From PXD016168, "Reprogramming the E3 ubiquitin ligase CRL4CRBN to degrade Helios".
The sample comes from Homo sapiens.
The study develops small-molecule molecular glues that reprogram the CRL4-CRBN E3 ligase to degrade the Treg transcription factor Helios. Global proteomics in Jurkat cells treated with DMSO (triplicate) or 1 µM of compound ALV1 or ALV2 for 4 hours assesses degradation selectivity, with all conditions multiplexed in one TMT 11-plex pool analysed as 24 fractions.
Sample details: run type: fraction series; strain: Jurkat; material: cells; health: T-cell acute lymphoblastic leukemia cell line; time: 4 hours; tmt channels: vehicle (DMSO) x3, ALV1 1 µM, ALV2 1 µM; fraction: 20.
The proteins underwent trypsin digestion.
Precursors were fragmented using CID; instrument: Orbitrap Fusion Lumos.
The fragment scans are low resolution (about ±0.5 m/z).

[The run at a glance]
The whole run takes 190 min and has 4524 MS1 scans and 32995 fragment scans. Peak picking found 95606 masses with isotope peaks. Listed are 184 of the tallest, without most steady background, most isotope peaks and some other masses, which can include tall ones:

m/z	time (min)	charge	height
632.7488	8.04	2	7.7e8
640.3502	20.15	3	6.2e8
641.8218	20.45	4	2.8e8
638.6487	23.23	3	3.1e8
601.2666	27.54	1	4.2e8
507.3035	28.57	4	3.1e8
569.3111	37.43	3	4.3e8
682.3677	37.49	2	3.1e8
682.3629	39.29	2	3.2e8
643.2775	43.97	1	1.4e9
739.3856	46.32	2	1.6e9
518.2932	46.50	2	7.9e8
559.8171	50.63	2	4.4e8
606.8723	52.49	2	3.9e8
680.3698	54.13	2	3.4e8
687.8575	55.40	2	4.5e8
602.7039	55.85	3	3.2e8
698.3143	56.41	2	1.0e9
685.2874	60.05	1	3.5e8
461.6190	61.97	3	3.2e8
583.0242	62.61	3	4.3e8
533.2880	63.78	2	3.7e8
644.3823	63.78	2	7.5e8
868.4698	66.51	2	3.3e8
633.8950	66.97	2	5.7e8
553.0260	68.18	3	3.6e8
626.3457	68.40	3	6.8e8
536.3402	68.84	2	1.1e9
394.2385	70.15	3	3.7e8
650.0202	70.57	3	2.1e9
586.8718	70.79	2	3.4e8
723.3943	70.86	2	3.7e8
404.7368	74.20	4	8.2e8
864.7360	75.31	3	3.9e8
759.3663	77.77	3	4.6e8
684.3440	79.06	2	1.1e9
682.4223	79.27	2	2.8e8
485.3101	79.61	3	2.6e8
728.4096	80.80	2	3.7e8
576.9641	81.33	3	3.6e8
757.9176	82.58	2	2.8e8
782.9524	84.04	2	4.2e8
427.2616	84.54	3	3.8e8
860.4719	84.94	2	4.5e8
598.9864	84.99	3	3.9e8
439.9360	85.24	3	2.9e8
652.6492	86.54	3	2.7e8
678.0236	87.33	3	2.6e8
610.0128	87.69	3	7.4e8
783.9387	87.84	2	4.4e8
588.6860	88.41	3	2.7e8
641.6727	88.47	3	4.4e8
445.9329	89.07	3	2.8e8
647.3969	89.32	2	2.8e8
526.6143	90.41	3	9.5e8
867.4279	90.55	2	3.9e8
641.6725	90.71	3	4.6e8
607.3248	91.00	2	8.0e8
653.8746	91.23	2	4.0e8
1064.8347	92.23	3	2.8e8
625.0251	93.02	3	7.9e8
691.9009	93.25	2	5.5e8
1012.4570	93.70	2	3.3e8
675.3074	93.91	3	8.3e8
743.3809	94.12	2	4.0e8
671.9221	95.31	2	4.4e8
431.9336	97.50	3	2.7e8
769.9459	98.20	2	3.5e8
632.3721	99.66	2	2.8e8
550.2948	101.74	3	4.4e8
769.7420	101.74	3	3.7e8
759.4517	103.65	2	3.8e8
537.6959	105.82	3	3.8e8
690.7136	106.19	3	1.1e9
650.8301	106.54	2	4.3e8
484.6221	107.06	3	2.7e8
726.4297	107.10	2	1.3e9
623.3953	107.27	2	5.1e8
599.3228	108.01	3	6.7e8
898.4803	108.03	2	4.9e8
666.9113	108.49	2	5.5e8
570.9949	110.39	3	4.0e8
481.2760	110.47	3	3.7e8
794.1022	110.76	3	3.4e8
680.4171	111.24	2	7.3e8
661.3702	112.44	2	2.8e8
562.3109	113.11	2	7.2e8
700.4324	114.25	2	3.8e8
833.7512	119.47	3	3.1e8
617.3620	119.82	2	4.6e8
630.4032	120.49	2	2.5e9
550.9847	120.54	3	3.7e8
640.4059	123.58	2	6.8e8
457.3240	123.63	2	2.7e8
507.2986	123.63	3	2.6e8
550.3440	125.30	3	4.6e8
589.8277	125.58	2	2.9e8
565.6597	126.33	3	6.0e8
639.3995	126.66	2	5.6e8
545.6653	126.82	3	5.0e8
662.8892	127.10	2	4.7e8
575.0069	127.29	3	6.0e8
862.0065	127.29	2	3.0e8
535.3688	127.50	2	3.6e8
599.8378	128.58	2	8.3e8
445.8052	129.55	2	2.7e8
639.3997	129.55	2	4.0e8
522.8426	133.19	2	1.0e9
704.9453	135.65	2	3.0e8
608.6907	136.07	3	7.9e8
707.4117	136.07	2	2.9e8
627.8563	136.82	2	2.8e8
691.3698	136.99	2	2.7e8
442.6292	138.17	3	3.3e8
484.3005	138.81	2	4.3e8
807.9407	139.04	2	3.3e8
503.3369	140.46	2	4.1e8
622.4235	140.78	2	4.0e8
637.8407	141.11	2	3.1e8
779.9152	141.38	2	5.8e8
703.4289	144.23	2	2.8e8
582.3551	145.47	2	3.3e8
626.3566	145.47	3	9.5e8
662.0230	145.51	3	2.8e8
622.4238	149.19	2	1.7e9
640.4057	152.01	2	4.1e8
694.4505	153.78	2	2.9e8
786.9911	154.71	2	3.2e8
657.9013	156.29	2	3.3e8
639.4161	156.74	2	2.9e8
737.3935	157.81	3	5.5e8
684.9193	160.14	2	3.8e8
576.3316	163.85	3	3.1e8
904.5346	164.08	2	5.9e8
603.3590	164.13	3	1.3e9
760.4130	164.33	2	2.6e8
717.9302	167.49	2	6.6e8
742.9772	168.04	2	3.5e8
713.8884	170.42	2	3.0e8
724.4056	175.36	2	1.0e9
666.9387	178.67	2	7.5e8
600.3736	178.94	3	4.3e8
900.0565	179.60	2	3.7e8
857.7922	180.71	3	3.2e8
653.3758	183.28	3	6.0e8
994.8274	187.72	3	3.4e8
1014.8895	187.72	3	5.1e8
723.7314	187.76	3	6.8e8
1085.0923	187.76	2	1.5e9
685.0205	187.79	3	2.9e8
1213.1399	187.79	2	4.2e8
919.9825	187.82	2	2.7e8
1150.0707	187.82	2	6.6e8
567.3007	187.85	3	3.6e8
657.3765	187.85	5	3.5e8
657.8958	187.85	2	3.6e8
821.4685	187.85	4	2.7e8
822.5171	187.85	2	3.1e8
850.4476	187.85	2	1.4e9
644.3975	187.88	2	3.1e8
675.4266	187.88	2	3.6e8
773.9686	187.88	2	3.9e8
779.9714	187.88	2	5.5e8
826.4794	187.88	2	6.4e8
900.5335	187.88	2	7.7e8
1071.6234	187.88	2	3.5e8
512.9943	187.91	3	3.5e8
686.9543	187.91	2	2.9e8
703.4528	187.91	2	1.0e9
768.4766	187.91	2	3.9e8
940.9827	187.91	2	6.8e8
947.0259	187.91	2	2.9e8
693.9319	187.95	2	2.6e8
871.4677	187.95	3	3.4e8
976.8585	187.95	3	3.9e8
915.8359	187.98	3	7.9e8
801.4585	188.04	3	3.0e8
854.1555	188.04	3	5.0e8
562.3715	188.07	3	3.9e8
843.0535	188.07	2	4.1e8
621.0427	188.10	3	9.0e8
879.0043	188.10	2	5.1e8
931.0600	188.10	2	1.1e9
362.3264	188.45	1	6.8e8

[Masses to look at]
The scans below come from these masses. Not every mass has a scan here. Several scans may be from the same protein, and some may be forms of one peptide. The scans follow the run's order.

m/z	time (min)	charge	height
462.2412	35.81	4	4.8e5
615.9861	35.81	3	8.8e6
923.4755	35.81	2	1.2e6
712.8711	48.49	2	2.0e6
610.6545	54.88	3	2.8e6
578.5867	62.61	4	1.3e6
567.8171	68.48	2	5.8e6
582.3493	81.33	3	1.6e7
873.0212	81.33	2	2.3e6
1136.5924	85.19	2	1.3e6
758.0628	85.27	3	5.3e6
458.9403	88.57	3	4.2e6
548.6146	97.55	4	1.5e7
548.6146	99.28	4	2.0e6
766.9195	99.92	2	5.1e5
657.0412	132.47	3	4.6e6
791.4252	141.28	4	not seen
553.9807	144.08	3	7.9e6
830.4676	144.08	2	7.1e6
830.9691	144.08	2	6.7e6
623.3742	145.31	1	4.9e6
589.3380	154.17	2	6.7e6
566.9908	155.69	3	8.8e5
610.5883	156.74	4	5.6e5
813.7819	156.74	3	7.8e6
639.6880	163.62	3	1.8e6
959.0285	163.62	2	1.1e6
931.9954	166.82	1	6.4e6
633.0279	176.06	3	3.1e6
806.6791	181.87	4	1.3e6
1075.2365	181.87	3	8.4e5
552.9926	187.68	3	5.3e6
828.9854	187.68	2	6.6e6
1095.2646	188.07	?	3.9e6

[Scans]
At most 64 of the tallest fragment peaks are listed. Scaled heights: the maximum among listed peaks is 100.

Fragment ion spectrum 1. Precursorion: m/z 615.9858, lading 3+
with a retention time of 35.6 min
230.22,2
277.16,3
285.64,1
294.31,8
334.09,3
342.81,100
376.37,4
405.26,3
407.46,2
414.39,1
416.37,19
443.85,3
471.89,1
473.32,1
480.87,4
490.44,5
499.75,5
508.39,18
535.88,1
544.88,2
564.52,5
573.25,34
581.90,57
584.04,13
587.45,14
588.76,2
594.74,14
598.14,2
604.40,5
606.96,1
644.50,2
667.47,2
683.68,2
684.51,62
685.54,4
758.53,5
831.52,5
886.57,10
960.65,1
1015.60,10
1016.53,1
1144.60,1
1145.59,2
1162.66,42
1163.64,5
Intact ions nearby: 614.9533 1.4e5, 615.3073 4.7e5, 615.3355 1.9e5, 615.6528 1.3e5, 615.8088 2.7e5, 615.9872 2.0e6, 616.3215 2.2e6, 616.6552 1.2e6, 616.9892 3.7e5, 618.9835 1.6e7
Peaks accounted for:
y1 +K[TMT6plex]	376.37
y2 +N	490.44
y3 +P	587.45
y3++	294.31
y4 +P	684.51
y4++	342.81
y5 +M[Oxidation]	831.52
y5++	416.37
y6 +E	960.65
y6++	480.87
y7++ +Q	544.88
b2 +[TMT6plex]-AI	414.39
b5 +DDN	758.53
b6 +Q	886.57
b6++	443.85
b7 +E	1015.60
b7++	508.39
b8 +M[Oxidation]	1162.66
b8++	581.90
b8-H2O++	573.25
y4 isotope	685.54
b7 isotope	1016.53
b8 isotope	1163.64
Peptide: [TMT6plex]-AIDDNQEM[Oxidation]PPNK[TMT6plex]
Estimated probability: 99%

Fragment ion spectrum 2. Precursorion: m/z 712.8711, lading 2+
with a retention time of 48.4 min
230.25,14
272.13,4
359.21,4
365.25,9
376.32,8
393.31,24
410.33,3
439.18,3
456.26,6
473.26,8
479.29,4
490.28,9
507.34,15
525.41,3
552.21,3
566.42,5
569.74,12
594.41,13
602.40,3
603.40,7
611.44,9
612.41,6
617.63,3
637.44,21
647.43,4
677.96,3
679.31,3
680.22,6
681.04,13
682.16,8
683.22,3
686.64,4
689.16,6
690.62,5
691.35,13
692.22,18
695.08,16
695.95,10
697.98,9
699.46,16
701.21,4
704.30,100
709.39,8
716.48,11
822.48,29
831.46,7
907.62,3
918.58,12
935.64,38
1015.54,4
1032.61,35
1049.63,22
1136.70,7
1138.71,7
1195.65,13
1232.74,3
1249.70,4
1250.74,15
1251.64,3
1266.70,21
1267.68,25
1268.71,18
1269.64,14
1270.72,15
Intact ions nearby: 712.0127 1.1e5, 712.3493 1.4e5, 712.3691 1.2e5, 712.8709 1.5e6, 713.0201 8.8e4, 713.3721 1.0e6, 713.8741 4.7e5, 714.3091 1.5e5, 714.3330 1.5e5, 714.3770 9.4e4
Peaks accounted for:
y3 +SNR	376.32
y4 +N	490.28
y5 +L	603.40
y6 +L	716.48
y7 +D	831.46
y8 +S	918.58
y9 +N	1032.61
b1 +[TMT6plex]-Y	393.31
b2 +N	507.34
b3 +S	594.41
b4 +D	709.39
b5 +L	822.48
b6 +L	935.64
b7 +N	1049.63
b8 +S	1136.70
b9 +N	1250.74
y2-NH3	272.13
y3-NH3	359.21
y4-NH3	473.26
y6-NH3	699.46
y9-NH3	1015.54
b4-H2O	691.35
b9-H2O	1232.74
a1	365.25
a2	479.29
a3	566.42
a6	907.62
precursor-H2O++	704.30
b9 isotope	1251.64
Peptide: [TMT6plex]-YNSDLLNSNR
Estimated probability: 99%

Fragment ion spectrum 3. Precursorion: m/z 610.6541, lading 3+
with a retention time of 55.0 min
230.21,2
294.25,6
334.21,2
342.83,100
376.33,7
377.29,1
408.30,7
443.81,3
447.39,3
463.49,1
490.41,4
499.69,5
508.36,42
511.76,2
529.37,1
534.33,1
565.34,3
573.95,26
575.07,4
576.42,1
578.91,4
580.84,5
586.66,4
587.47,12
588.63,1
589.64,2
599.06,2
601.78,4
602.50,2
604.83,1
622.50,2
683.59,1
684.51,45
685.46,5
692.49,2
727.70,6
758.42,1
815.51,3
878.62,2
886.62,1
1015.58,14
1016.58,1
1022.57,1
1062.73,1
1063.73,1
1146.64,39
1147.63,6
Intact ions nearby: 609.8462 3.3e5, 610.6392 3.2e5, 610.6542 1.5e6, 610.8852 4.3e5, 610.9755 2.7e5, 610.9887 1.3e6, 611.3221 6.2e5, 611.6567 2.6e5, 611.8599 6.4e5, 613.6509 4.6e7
Compared with scan 1, this peptide measures about 16.00 Da lighter. Shared peaks include scan 1's b7, b7++, y1, y2, y3, y3++, y4 and y4++. Shifted by that mass, divided by the ion's charge: that scan's b8 to 1146.64, b8++ to 573.95, y5 to 815.51, y5++ to 408.30.
Peaks accounted for:
y1 +K[TMT6plex]	376.33
y2 +N	490.41
y3 +P	587.47
y3++	294.25
y4 +P	684.51
y4++	342.83
y5 +M	815.51
y5++	408.30
b3 +[TMT6plex]-AID	529.37
b6 +DNQ	886.62
b6++	443.81
b7 +E	1015.58
b7++	508.36
b8 +M	1146.64
b8++	573.95
y1 isotope	377.29
y3 isotope	588.63
y4 isotope	685.46
b7 isotope	1016.58
b8 isotope	1147.63
Peptide: [TMT6plex]-AIDDNQEMPPNK[TMT6plex]
Estimated probability: 99%

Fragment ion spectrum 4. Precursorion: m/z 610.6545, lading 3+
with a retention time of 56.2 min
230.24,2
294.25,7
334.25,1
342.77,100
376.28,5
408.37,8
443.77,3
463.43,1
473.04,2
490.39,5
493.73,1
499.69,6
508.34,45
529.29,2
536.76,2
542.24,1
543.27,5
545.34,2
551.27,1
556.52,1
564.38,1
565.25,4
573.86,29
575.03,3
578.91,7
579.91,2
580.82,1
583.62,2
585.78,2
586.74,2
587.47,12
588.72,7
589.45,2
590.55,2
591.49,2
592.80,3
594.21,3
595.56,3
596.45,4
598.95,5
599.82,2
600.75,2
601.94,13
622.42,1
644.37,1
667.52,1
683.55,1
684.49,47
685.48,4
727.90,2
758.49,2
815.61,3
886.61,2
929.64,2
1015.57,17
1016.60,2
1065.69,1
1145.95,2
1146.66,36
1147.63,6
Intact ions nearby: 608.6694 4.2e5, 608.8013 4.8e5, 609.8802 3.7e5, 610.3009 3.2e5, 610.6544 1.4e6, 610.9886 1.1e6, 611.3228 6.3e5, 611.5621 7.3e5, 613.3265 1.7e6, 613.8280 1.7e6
The same precursor as scan 3. The peaks in common include that scan's y1, y2, y3, y3++, y4, y4++, y5 and y5++.
Peaks accounted for:
y1 +K[TMT6plex]	376.28
y2 +N	490.39
y3 +P	587.47
y3++	294.25
y4 +P	684.49
y4++	342.77
y5 +M	815.61
y5++	408.37
b6++	443.77
b7 +E	1015.57
b7++	508.34
b8 +M	1146.66
b8++	573.86
b11++ +PPN	727.90
y4 isotope	685.48
b7 isotope	1016.60
b8 isotope	1147.63
Peptide: [TMT6plex]-AIDDNQEMPPNK[TMT6plex]
Estimated probability: 99%

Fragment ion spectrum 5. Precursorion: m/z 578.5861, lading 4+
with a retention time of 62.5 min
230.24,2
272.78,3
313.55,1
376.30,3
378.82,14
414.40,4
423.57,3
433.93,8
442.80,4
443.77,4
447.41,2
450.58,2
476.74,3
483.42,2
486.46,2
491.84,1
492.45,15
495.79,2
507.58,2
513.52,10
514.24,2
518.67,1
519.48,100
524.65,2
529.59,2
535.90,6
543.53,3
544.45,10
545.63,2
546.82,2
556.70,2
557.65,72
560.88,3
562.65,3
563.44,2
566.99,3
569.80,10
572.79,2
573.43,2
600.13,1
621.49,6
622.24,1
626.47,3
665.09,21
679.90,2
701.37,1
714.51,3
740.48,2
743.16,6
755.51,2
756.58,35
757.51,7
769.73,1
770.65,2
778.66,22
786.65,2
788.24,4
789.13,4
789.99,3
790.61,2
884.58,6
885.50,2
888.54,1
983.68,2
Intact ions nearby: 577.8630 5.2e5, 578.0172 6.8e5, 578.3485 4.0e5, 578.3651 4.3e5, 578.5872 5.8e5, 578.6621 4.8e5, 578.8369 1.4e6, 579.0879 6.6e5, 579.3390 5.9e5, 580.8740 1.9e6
Peaks accounted for:
y1 +K[TMT6plex]	376.30
y3 +PA	544.45
y3++	272.78
y5 +PD	756.58
y5++	378.82
y6++ +K[TMT6plex]	557.65
y7++ +Q	621.49
y8++ +S	665.09
y9++ +V	714.51
y10++ +G	743.16
y11++ +S	786.65
b3 +[TMT6plex]-DPA	513.52
b4 +L	626.47
b8++	492.45
b9++ +S	535.90
b11++ +QK[TMT6plex]	778.66
y3 isotope	545.63
y5 isotope	757.51
Peptide: [TMT6plex]-DPALNSGVSQK[TMT6plex]PDPAK[TMT6plex]
Estimated probability: 99%

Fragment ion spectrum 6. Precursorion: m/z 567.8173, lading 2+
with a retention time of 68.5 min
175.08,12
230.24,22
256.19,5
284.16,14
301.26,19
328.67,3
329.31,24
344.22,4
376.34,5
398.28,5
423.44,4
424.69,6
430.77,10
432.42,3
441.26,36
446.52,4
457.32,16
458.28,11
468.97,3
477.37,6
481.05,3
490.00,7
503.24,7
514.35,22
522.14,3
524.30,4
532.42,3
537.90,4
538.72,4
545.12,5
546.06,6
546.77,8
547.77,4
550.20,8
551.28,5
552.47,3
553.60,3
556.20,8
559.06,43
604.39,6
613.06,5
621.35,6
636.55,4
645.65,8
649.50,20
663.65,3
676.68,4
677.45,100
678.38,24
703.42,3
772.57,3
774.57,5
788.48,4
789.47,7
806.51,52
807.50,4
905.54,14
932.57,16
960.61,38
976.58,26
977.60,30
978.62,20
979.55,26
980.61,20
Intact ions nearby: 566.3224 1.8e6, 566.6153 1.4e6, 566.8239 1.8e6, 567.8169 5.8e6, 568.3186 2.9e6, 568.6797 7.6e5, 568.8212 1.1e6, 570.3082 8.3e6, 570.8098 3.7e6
Peaks accounted for:
y1 +R	175.08
y3 +PW	458.28
y4 +Y	621.35
y5 +G	678.38
y6 +Q	806.51
b1 +[TMT6plex]-V	329.31
b2 +Q	457.32
b3 +G	514.35
b4 +Y	677.45
b5 +P	774.57
b6 +W	960.61
y2-NH3	344.22
y3-NH3	441.26
y4-NH3	604.39
y6-NH3	789.47
a1	301.26
a6	932.57
precursor-H2O++	559.06
y6 isotope	807.50
Peptide: [TMT6plex]-VQGYPWR
Estimated probability: 99%

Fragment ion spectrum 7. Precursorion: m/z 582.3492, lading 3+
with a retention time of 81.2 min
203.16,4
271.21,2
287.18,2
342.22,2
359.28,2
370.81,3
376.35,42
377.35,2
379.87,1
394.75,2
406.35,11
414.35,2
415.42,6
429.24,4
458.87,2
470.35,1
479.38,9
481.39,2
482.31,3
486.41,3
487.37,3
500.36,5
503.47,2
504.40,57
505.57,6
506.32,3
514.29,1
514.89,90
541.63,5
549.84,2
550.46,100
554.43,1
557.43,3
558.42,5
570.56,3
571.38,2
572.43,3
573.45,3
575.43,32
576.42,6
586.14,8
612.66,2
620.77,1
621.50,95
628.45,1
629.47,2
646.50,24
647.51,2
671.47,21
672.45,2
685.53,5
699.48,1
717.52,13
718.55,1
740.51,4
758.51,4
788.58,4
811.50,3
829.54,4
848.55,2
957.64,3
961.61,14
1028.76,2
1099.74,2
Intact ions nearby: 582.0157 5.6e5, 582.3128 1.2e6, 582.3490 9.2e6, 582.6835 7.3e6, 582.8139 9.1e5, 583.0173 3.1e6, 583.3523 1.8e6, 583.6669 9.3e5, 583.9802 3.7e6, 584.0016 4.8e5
Peaks accounted for:
y1 +K[TMT6plex]	376.35
y2 +Q	504.40
y3 +A	575.43
y4 +A	646.50
y5 +A	717.52
y6 +A	788.58
b2 +[TMT6plex]-AL	414.35
b4 +SA	572.43
b5 +V	671.47
b6 +S	758.51
b7 +A	829.54
b7++	415.42
b8 +Q	957.64
b8++	479.38
b9 +A	1028.76
b9++	514.89
b10 +A	1099.74
b10++	550.46
b11++ +A	586.14
b12++ +A	621.50
b13++ +Q	685.53
y2-H2O	486.41
y2-NH3	487.37
y3-H2O	557.43
y3-NH3	558.42
y4-NH3	629.47
b6-H2O	740.51
b7-H2O	811.50
b7-H2O++	406.35
y1 isotope	377.35
y2 isotope	505.57
y3 isotope	576.42
y4 isotope	647.51
b5 isotope	672.45
y5 isotope	718.55
Peptide: [TMT6plex]-ALSAVSAQAAAAQK[TMT6plex]
Estimated probability: 99%

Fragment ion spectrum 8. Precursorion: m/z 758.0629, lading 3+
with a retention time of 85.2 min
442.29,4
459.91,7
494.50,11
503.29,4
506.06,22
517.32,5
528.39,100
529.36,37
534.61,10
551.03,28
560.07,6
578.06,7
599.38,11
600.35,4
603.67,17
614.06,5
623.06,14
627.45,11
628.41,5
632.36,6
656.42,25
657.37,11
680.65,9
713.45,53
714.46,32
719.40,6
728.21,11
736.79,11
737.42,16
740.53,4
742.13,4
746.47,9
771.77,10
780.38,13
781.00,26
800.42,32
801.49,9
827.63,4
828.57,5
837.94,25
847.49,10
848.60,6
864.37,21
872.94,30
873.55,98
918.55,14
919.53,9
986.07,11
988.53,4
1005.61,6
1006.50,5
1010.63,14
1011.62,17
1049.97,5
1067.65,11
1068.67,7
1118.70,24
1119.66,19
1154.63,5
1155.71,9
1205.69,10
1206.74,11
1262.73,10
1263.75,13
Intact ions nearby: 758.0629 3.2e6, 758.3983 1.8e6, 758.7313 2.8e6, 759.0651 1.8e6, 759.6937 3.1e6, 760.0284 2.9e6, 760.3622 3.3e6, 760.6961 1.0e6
Peaks accounted for:
y6	528.39
y7 +A	599.38
y8 +G	656.42
y9 +G	713.45
y10 +S	800.42
y12 +PL	1010.63
y12++	506.06
y13 +G	1067.65
y13++	534.61
y14 +S	1154.63
y14++	578.06
b3 +[TMT6plex]-SSI	517.32
b4 +D	632.36
b5 +S	719.40
b6 +Q	847.49
b7 +A	918.55
b8 +S	1005.61
b9 +L	1118.70
b10 +S	1205.69
b11 +G	1262.73
b12++ +P	680.65
b14++ +LS	780.38
b17++ +GGA	872.94
b8-NH3	988.53
b11-H2O++	623.06
b13-H2O++	728.21
b16-H2O++	828.57
y6 isotope	529.36
y7 isotope	600.35
y8 isotope	657.37
y9 isotope	714.46
y10 isotope	801.49
b6 isotope	848.60
b7 isotope	919.53
y13 isotope	1068.67
b9 isotope	1119.66
Peptide: [TMT6plex]-SSIDSQASLSGPLSGGAPGAGAR
Estimated probability: 99%

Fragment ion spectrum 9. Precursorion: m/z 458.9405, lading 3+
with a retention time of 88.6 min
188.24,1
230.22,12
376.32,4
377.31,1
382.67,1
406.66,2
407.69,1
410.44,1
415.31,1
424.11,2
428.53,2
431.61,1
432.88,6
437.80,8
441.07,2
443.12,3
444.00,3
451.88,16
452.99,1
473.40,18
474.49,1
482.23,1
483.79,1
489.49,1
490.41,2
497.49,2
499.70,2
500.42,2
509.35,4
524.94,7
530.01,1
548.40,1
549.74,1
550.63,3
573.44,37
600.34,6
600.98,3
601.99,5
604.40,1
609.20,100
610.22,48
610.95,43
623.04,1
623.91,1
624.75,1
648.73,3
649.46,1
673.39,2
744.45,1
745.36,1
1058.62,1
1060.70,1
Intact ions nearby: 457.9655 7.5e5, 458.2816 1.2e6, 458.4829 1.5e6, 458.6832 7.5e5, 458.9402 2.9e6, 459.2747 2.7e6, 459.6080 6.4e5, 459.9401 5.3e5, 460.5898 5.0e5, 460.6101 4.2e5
Peaks accounted for: nothing assigned
Peptide: unassigned

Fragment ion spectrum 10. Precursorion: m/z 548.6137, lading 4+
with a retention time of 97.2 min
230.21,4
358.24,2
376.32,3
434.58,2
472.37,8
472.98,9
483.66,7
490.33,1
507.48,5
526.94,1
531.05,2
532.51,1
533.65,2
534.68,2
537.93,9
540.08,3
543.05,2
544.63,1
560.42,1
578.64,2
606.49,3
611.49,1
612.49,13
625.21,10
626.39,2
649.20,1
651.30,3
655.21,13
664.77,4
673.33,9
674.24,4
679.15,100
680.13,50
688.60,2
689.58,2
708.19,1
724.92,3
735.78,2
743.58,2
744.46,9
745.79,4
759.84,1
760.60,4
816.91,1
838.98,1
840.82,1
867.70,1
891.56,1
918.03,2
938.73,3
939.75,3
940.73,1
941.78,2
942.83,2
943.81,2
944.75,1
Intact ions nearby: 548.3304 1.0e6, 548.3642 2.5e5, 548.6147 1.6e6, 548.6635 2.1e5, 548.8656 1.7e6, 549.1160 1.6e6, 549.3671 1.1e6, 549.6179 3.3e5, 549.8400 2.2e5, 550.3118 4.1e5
Peaks accounted for:
y1 +K[TMT6plex]	376.32
y4 +PIK[TMT6plex]	943.81
y4++	472.37
y5++ +K[TMT6plex]	651.30
y9+++	578.64
y10+++ +T	612.49
b5	744.46
b7++ +FK[TMT6plex]	625.21
b4-H2O	655.21
b4 or b8++	673.33
y4 isotope	944.75
Peptide: [TMT6plex]-QTTLAFK[TMT6plex]PIK[TMT6plex]K[TMT6plex]
Estimated probability: 99%

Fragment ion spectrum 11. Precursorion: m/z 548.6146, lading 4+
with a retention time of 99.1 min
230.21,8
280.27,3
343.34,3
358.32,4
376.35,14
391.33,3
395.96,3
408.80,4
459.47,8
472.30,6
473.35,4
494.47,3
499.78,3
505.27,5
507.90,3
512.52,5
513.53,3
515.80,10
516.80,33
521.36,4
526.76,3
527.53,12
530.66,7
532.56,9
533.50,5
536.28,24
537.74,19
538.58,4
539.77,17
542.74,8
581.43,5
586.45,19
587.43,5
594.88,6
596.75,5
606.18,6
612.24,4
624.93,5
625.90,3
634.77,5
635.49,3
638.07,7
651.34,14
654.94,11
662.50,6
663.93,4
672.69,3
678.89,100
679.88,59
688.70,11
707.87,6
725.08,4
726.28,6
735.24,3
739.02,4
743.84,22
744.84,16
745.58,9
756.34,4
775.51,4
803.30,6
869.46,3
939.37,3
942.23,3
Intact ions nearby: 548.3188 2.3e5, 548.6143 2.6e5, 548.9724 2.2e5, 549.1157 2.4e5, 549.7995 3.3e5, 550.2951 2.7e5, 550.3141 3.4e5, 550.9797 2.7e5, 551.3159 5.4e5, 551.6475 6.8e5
Peaks accounted for:
y1 +K[TMT6plex]	376.35
y3 +PI	586.45
y6++ +AFK[TMT6plex]	581.43
y7++ +L	638.07
y8++ +T	688.70
y9++ +T	739.02
b5++	515.80
b7++ +AF	624.93
b8+++ +K[TMT6plex]	536.28
b4++ or y8+++	459.47
Peptide: [TMT6plex]-K[TMT6plex]QTTLAFK[TMT6plex]PIK[TMT6plex]
Estimated probability: 99%

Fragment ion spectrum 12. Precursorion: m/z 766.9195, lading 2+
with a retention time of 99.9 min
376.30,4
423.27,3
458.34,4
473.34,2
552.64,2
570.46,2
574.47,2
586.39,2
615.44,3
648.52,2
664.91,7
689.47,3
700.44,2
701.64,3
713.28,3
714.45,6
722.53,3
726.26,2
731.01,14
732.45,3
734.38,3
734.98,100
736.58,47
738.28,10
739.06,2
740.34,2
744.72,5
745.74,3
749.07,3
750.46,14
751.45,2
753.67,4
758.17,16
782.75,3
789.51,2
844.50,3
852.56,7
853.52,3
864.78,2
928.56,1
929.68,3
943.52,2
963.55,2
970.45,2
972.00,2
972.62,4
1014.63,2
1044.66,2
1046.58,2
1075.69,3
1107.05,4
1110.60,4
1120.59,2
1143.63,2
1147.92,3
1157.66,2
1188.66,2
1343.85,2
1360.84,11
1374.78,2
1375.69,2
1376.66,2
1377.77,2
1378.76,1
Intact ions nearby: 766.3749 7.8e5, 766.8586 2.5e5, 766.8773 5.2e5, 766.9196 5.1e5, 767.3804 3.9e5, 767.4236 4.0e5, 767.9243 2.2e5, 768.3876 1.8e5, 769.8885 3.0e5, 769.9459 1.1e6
Peaks accounted for: nothing assigned
Peptide: no peptide assigned

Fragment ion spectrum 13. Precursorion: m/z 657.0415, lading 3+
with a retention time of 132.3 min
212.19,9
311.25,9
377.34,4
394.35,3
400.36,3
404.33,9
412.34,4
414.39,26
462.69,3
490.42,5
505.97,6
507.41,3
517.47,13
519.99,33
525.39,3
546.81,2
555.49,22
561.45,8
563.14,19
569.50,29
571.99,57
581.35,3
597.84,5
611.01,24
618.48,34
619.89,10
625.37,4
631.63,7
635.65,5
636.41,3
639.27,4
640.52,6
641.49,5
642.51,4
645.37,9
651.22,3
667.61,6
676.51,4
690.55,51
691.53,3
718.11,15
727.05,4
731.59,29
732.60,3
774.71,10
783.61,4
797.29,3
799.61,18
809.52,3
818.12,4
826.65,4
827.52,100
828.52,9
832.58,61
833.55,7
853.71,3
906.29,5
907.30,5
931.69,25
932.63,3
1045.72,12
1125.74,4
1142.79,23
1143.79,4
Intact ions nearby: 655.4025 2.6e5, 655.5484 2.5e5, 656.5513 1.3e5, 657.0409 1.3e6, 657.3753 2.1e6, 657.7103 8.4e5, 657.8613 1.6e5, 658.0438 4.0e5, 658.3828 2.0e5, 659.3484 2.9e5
Peaks accounted for:
y4	404.33
y5 +I	517.47
y6 +T	618.48
y7 +L	731.59
y8 +T	832.58
y9 +V	931.69
y10 +N	1045.72
y11 +P	1142.79
y11++	571.99
y12++ +H	640.52
y15++ +LAE	797.29
b1 +[TMT6plex]-F	377.34
b2 +L	490.42
b3 +A	561.45
b4 +E	690.55
b5++ +H	414.39
b7++ +PN	519.99
b8++ +V	569.50
b9++ +T	619.89
b10++ +L	676.51
b11++ +T	727.05
b12++ +I	783.61
y11-NH3	1125.74
y11-H2O++	563.14
b5-H2O	809.52
b9-H2O++	611.01
b11-H2O++	718.11
b12-H2O++	774.71
b13-H2O++	818.12
a5	799.61
b4 isotope	691.53
y7 isotope	732.60
y8 isotope	833.55
y9 isotope	932.63
y11 isotope	1143.79
Peptide: [TMT6plex]-FLAEHPNVTLTISAAR
Estimated probability: 99%

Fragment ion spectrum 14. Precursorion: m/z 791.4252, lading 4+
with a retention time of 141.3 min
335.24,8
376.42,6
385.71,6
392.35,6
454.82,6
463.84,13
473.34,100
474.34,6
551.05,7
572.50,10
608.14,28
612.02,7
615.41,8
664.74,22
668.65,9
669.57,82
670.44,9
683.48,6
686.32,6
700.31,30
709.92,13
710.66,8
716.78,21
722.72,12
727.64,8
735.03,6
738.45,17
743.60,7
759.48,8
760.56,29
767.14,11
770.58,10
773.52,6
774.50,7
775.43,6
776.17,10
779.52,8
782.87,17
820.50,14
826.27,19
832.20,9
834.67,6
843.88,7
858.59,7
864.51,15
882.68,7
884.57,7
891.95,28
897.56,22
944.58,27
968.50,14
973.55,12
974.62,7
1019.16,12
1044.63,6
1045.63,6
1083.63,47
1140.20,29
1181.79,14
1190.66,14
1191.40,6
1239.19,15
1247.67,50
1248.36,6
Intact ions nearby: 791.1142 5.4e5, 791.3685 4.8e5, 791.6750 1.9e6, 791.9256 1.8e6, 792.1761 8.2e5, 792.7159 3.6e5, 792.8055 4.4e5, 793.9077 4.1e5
Peaks accounted for:
y1 +K[TMT6plex]	376.42
y3 +VP	572.50
y4 +P	669.57
y4++	335.24
y5++ +N	392.35
y6 +T	884.57
y13++	858.59
b5	683.48
b6 +S	770.58
b8 +SS	944.58
b18++	1019.16
b19++ +E	1083.63
b20++ +I	1140.20
b21++ +T	1190.66
b22++ +N	1247.67
y2 or b3	473.34
b17++ or y15-H2O++	968.50
b21-H2O++ or a11	1181.79
y4 isotope	670.44
Peptide: [TMT6plex]-GSVPLSSSPPATHFPDETEITNPVPK[TMT6plex]
Estimated probability: 99%

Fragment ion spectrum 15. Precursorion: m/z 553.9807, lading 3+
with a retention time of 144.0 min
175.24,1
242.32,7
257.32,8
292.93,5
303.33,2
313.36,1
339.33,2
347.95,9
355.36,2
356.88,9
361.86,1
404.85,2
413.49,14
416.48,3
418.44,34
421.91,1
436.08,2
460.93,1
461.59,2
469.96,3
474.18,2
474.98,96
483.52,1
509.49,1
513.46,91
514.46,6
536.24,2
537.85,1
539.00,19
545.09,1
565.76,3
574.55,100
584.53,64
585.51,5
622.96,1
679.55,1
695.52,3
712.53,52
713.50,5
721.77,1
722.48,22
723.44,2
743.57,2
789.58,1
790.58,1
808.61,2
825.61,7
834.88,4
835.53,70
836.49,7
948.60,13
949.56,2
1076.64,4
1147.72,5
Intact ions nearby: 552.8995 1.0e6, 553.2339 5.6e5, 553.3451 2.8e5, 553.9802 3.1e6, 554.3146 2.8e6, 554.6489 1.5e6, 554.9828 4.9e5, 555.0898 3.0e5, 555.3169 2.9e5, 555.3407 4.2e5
Peaks accounted for:
y1 +R	175.24
y2 +Q	303.33
y3 +L	416.48
y4 +P	513.46
y4++	257.32
y5 +A	584.53
y5++	292.93
y6 +Q	712.53
y6++	356.88
y7 +L	825.61
y7++	413.49
y8++ +L	469.96
b4	722.48
b5 +L	835.53
b5++	418.44
b6 +L	948.60
b6++	474.98
b7 +Q	1076.64
b7++	539.00
b8 +A	1147.72
b8++	574.55
b11++ +PLQ	743.57
y6-NH3	695.52
y6-H2O++	347.95
y4 isotope	514.46
y5 isotope	585.51
y6 isotope	713.50
b4 isotope	723.44
b5 isotope	836.49
b6 isotope	949.56
Peptide: [TMT6plex]-DETFLLQAPLQR
Estimated probability: 99%

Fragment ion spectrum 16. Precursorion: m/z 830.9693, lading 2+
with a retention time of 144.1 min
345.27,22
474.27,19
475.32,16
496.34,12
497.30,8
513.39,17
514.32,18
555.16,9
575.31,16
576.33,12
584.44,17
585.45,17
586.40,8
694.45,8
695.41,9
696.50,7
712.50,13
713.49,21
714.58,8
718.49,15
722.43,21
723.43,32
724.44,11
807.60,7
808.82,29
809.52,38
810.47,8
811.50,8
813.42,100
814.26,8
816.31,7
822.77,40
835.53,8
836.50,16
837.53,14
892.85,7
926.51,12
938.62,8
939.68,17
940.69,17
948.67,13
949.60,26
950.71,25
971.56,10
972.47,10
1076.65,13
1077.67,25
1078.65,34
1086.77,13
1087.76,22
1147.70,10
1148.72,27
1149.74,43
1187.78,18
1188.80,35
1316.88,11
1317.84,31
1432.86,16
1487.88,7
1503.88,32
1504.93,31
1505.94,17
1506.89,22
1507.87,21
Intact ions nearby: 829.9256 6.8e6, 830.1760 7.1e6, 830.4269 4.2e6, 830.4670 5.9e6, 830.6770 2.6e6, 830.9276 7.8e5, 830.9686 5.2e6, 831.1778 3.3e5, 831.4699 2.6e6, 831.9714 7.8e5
Peaks accounted for:
y4	513.39
y5 +A	584.44
y6 +Q	712.50
y8 +LL	938.62
b1 +[TMT6plex]-D	345.27
b2 +E	474.27
b3 +T	575.31
b4 +F	722.43
b5 +L	835.53
b6 +L	948.67
b7 +Q	1076.65
b8 +A	1147.70
y4-NH3	496.34
y6-NH3	695.41
Peptide: [TMT6plex]-DETFLLQAPLQR picked at isotope +1
Estimated probability: 95%

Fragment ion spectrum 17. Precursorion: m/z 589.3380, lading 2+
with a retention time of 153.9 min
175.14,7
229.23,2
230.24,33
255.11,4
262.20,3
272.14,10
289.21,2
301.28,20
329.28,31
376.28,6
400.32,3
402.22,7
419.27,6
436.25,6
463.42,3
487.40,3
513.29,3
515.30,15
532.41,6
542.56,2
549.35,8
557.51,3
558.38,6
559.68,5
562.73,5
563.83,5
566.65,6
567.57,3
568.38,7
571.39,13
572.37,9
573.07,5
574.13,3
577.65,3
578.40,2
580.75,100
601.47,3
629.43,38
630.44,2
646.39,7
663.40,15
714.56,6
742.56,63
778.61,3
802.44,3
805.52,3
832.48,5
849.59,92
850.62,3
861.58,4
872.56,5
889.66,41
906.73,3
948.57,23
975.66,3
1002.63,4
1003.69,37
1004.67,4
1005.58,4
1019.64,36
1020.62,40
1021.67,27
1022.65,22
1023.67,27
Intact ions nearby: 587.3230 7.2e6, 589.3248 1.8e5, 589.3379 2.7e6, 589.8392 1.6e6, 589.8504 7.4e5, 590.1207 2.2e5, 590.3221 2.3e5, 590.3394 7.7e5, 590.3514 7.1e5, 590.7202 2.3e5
Peaks accounted for:
y1 +R	175.14
y2 +N	289.21
y3 +F	436.25
y4 +L	549.35
y5 +N	663.40
y6 +W	849.59
b1 +[TMT6plex]-V	329.28
b2 +W	515.30
b3 +N	629.43
b4 +L	742.56
b5 +F	889.66
b6 +N	1003.69
y2-NH3	272.14
y3-NH3	419.27
y4-NH3	532.41
y5-NH3	646.39
y6-NH3	832.48
b5-NH3	872.56
a1	301.28
a2	487.40
a3	601.47
a5	861.58
a6	975.66
precursor-H2O++	580.75
b3 isotope	630.44
y6 isotope	850.62
b6 isotope	1004.67
Peptide: [TMT6plex]-VWNLFNR
Estimated probability: 99%

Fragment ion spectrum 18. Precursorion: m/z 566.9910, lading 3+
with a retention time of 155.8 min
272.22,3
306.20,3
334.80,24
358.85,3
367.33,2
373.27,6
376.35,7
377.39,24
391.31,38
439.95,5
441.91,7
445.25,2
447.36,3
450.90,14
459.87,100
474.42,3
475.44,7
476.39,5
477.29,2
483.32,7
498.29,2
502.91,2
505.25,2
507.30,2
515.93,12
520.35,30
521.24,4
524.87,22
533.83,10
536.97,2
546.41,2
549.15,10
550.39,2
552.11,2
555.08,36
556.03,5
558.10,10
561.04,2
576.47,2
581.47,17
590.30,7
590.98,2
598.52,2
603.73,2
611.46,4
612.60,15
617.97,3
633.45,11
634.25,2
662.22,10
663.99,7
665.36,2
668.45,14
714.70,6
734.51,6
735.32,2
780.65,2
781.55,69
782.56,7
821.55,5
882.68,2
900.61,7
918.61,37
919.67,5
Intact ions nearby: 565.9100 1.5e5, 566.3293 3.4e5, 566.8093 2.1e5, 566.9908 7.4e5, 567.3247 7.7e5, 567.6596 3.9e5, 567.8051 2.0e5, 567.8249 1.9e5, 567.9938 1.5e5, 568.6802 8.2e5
Peaks accounted for:
y2 +PR	272.22
y3 +T	373.27
y4 +F	520.35
y5 +L	633.45
y6 +T	734.51
y7 +S	821.55
y8 +P	918.61
y8++	459.87
b1 +[TMT6plex]-H	367.33
b2 +M	498.29
b3 +L	611.46
b3++	306.20
b4 +G	668.45
b4++	334.80
b5 +L	781.55
b5++	391.31
b6++ +P	439.95
b7++ +S	483.32
b8++ +T	533.83
b10++ +LF	663.99
y8-H2O	900.61
y8-H2O++	450.90
b8-H2O++	524.87
b9-H2O++	581.47
y4 isotope	521.24
y6 isotope	735.32
b5 isotope	782.56
y8 isotope	919.67
Peptide: [TMT6plex]-HMLGLPSTLFTPR
Estimated probability: 99%

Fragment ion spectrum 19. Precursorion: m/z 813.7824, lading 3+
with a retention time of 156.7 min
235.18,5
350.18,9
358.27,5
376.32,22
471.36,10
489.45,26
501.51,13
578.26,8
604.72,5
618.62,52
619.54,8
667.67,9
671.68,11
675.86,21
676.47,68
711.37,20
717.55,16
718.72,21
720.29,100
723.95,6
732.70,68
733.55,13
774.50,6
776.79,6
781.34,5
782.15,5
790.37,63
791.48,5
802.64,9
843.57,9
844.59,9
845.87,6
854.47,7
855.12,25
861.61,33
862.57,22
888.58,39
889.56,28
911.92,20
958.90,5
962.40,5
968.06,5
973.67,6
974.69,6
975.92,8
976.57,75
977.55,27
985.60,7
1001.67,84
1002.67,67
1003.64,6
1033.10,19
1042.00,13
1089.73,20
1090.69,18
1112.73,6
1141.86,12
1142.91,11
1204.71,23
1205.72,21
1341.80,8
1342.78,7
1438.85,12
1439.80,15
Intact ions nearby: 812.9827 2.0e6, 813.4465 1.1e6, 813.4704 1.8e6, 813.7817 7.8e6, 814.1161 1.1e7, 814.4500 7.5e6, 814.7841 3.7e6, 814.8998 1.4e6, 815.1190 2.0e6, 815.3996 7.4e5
Peaks accounted for:
y1 +K[TMT6plex]	376.32
y2 +L	489.45
y5 +ENE	861.61
y6 +D	976.57
y7 +I	1089.73
y8 +D	1204.71
y9 +H	1341.80
y9++	671.68
y10 +P	1438.85
y10++	720.29
y11++ +L	776.79
y16++	1042.00
b1 +[TMT6plex]-Q	358.27
b2 +L	471.36
b4 +FV	717.55
b5 +G	774.50
b6 +N	888.58
b7 +L	1001.67
b7++	501.51
b10++ +PHD	675.86
b11++ +I	732.70
b12++ +D	790.37
b13++ +E	854.47
y5-H2O	843.57
y5-NH3	844.59
a7	973.67
b9++ or y3	618.62
y14++ or b14++	911.92
b15++ or y15-H2O++	975.92
y5 isotope	862.57
b6 isotope	889.56
y6 isotope	977.55
b7 isotope	1002.67
y8 isotope	1205.72
y9 isotope	1342.78
Peptide: [TMT6plex]-QLFVGNLPHDIDENELK[TMT6plex]
Estimated probability: 99%

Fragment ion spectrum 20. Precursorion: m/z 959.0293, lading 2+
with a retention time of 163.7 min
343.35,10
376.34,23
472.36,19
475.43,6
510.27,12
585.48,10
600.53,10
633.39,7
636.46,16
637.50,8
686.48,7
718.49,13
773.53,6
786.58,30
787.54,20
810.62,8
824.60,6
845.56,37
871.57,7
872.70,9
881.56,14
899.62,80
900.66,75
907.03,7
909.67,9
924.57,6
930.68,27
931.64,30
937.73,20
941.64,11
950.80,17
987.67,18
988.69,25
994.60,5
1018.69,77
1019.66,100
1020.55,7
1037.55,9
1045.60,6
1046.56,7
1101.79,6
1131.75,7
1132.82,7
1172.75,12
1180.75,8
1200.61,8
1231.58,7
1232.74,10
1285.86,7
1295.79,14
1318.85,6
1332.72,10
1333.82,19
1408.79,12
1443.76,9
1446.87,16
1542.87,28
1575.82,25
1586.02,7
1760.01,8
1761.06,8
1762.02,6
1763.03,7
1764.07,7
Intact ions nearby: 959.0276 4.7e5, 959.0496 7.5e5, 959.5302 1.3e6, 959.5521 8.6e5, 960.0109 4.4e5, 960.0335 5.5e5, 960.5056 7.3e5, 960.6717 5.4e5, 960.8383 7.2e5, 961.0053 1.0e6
Peaks accounted for:
y6	633.39
y9 +LAL	930.68
y10 +D	1045.60
y12 +SV	1231.58
y13 +T	1332.72
b1 +[TMT6plex]-I	343.35
b2 +E	472.36
b3 +I	585.48
b4 +T	686.48
b5 +S	773.53
b6 +V	872.70
b7 +D	987.67
Peptide: [TMT6plex]-IEITSVDLALGNETGR
Estimated probability: 90%

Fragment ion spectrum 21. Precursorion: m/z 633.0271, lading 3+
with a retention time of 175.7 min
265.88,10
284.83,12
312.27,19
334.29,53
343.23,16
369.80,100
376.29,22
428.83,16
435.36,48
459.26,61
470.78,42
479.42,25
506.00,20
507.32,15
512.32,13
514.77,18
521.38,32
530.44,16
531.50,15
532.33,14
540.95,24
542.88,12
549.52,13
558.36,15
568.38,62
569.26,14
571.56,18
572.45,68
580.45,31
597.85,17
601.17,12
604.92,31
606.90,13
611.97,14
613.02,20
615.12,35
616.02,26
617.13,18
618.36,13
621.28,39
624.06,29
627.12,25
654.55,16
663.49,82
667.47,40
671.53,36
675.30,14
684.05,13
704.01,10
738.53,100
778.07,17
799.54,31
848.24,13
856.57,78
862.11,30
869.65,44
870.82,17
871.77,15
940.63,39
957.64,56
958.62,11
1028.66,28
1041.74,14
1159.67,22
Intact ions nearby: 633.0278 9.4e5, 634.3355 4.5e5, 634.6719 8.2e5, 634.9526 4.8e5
Peaks accounted for:
y2 +HR	312.27
y3 +F	459.26
y4 +L	572.45
y5 +V	671.53
y6 +Q	799.54
y7 +G	856.57
y7++	428.83
y8 +T	957.64
y8++	479.42
y9 +A	1028.66
y9++	514.77
y10 +M	1159.67
y10++	580.45
y14++	778.07
b3 +[TMT6plex]-LPQ	568.38
b4 +V	667.47
b5 +A	738.53
b6 +M	869.65
b7 +A	940.63
b7++	470.78
b8 +T	1041.74
b8++	521.38
b11++ +GQV	663.49
b14++ +LFH	862.11
y9-H2O++	506.00
y10-H2O++	571.56
b9-H2O++	540.95
b10-H2O++	604.92
precursor-H2O+++	627.12
b3 isotope	569.26
b6 isotope	870.82
y8 isotope	958.62
Peptide: [TMT6plex]-LPQVAMATGQVLFHR
Estimated probability: 99%

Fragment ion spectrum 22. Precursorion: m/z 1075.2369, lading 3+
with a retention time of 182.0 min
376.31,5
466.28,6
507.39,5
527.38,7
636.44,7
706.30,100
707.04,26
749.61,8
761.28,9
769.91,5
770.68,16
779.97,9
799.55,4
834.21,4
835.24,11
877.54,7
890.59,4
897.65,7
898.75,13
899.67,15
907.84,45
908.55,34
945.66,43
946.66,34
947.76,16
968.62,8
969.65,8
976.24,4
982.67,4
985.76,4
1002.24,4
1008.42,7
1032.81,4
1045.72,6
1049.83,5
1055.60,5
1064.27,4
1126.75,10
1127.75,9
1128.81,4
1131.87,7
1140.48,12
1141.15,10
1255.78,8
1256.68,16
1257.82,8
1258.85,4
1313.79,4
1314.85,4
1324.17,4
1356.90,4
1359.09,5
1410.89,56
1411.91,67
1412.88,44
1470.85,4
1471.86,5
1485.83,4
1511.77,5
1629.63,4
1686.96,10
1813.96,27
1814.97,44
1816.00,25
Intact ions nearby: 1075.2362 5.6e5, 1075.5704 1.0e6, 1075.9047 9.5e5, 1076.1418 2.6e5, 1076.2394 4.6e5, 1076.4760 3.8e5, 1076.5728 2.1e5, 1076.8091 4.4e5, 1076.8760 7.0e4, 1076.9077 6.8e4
Peaks accounted for:
y1 +K[TMT6plex]	376.31
y2 +M	507.39
y3 +E	636.44
y4 +L	749.61
y6 +PV	945.66
y9 +PDV	1256.68
y10 +G	1313.79
y11 +P	1410.89
y11++	706.30
y13++ +QQ	834.21
y14++ +S	877.54
y17++ +ETN	1049.83
b3 +[TMT6plex]-VPT	527.38
b7	897.65
b8 +A	968.62
b9 +S	1055.60
b10 +A	1126.75
b11 +E	1255.78
b12 +T	1356.90
b13 +N	1470.85
b16 +SQQ	1813.96
b16++	907.84
b21++	1140.48
b16-H2O++	898.75
b10 isotope	1127.75
y9 isotope	1257.82
y10 isotope	1314.85
Peptide: [TMT6plex]-VPTPSSVASAETNSQQPGPDVPVLEMK[TMT6plex]
Estimated probability: 99%

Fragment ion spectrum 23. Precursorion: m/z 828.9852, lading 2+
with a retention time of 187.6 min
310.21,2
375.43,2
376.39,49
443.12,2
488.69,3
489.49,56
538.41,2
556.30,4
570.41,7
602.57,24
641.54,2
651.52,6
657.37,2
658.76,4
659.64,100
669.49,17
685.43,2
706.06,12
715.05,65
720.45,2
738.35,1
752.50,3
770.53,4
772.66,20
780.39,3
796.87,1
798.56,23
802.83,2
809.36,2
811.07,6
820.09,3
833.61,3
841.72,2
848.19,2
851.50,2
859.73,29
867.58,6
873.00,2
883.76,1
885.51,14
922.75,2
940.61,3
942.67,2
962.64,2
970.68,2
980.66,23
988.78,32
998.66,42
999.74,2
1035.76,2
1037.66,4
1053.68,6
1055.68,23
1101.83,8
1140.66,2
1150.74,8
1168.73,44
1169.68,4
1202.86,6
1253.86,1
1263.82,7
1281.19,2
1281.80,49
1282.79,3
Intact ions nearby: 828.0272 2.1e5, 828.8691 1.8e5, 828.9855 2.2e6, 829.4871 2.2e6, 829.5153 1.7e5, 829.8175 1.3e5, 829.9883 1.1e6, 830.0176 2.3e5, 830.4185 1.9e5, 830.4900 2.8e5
Peaks accounted for:
y1 +K[TMT6plex]	376.39
y2 +I	489.49
y3 +L	602.57
y4 +G	659.64
y5 +L	772.66
y6 +S	859.73
y7 +E	988.78
y8 +L	1101.83
y9 +T	1202.86
y11++ +PE	715.05
b5	556.30
b6 +L	669.49
b7 +E	798.56
b8 +S	885.51
b9 +L	998.66
b10 +G	1055.68
b11 +L	1168.73
b12 +I	1281.80
y6-H2O	841.72
y11-H2O++	706.06
b5-H2O	538.41
b6-H2O	651.52
b8-H2O	867.58
b9-H2O	980.66
b10-H2O	1037.66
b11-H2O	1150.74
b12-H2O	1263.82
a7	770.53
a11	1140.66
precursor-H2O++	820.09
b9 isotope	999.74
b11 isotope	1169.68
b12 isotope	1282.79
Peptide: LDPETLESLGLIK[TMT6plex]
Estimated probability: 99%

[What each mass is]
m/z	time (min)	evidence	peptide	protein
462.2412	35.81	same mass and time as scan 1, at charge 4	[TMT6plex]-AIDDNQEM[Oxidation]PPNK[TMT6plex]	THOC2
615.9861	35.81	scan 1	[TMT6plex]-AIDDNQEM[Oxidation]PPNK[TMT6plex]	THOC2
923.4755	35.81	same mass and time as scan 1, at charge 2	[TMT6plex]-AIDDNQEM[Oxidation]PPNK[TMT6plex]	THOC2
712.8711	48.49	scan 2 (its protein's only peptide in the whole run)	[TMT6plex]-YNSDLLNSNR	ZFP1 (rests on one peptide)
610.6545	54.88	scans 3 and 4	[TMT6plex]-AIDDNQEMPPNK[TMT6plex]	THOC2
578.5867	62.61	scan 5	[TMT6plex]-DPALNSGVSQK[TMT6plex]PDPAK[TMT6plex]	TOP2A
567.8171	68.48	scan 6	[TMT6plex]-VQGYPWR	NCOA7
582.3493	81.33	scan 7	[TMT6plex]-ALSAVSAQAAAAQK[TMT6plex]	TAF4
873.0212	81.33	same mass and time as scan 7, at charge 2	[TMT6plex]-ALSAVSAQAAAAQK[TMT6plex]	TAF4
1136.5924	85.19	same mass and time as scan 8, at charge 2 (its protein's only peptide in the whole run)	[TMT6plex]-SSIDSQASLSGPLSGGAPGAGAR	CCDC85C (rests on one peptide)
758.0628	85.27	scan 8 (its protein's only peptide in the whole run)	[TMT6plex]-SSIDSQASLSGPLSGGAPGAGAR	CCDC85C (rests on one peptide)
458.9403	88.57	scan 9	unknown	-
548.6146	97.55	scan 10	[TMT6plex]-QTTLAFK[TMT6plex]PIK[TMT6plex]K[TMT6plex]	TOP2A
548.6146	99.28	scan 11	[TMT6plex]-K[TMT6plex]QTTLAFK[TMT6plex]PIK[TMT6plex]	TOP2A
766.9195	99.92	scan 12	unknown	-
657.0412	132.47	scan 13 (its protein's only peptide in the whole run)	[TMT6plex]-FLAEHPNVTLTISAAR	APOBEC3D (or a close relative) (rests on one peptide)
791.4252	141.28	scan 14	[TMT6plex]-GSVPLSSSPPATHFPDETEITNPVPK[TMT6plex]	TOP2A
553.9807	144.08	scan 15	[TMT6plex]-DETFLLQAPLQR	TAF4
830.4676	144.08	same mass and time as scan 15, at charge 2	[TMT6plex]-DETFLLQAPLQR	TAF4
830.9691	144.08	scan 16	[TMT6plex]-DETFLLQAPLQR picked at isotope +1	TAF4
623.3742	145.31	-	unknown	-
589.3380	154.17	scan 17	[TMT6plex]-VWNLFNR	PARP12
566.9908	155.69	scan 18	[TMT6plex]-HMLGLPSTLFTPR	MAP2K7
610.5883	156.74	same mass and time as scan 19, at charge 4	[TMT6plex]-QLFVGNLPHDIDENELK[TMT6plex]	G3BP2
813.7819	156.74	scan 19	[TMT6plex]-QLFVGNLPHDIDENELK[TMT6plex]	G3BP2
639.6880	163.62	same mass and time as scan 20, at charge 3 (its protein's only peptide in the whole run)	[TMT6plex]-IEITSVDLALGNETGR	TRAPPC11 (rests on one peptide)
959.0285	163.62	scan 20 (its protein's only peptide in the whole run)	[TMT6plex]-IEITSVDLALGNETGR	TRAPPC11 (rests on one peptide)
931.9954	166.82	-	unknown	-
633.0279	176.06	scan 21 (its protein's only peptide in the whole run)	[TMT6plex]-LPQVAMATGQVLFHR	CCNL1 (rests on one peptide)
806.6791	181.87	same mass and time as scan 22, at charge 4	[TMT6plex]-VPTPSSVASAETNSQQPGPDVPVLEMK[TMT6plex]	CREBBP
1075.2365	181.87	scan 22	[TMT6plex]-VPTPSSVASAETNSQQPGPDVPVLEMK[TMT6plex]	CREBBP
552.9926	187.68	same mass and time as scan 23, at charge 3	LDPETLESLGLIK[TMT6plex]	THOC2
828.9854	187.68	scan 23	LDPETLESLGLIK[TMT6plex]	THOC2
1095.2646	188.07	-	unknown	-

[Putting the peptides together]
- Scans 1, 3, 4 and 23: 2 peptides of THO complex subunit 2 (THOC2, Q8NI27). These scans cover residues 127-139 and 912-923 of its 1593 residues.
- Scans 5, 10, 11 and 14: 4 peptides of DNA topoisomerase 2-alpha (TOP2A, P11388). These scans cover residues 1276-1287, 1386-1411 and 1444-1459 of its 1531 residues.
- Scans 7, 15 and 16: 2 peptides of Transcription initiation factor TFIID subunit 4 (TAF4, O00268). These scans cover residues 804-817 and 869-880 of its 1085 residues.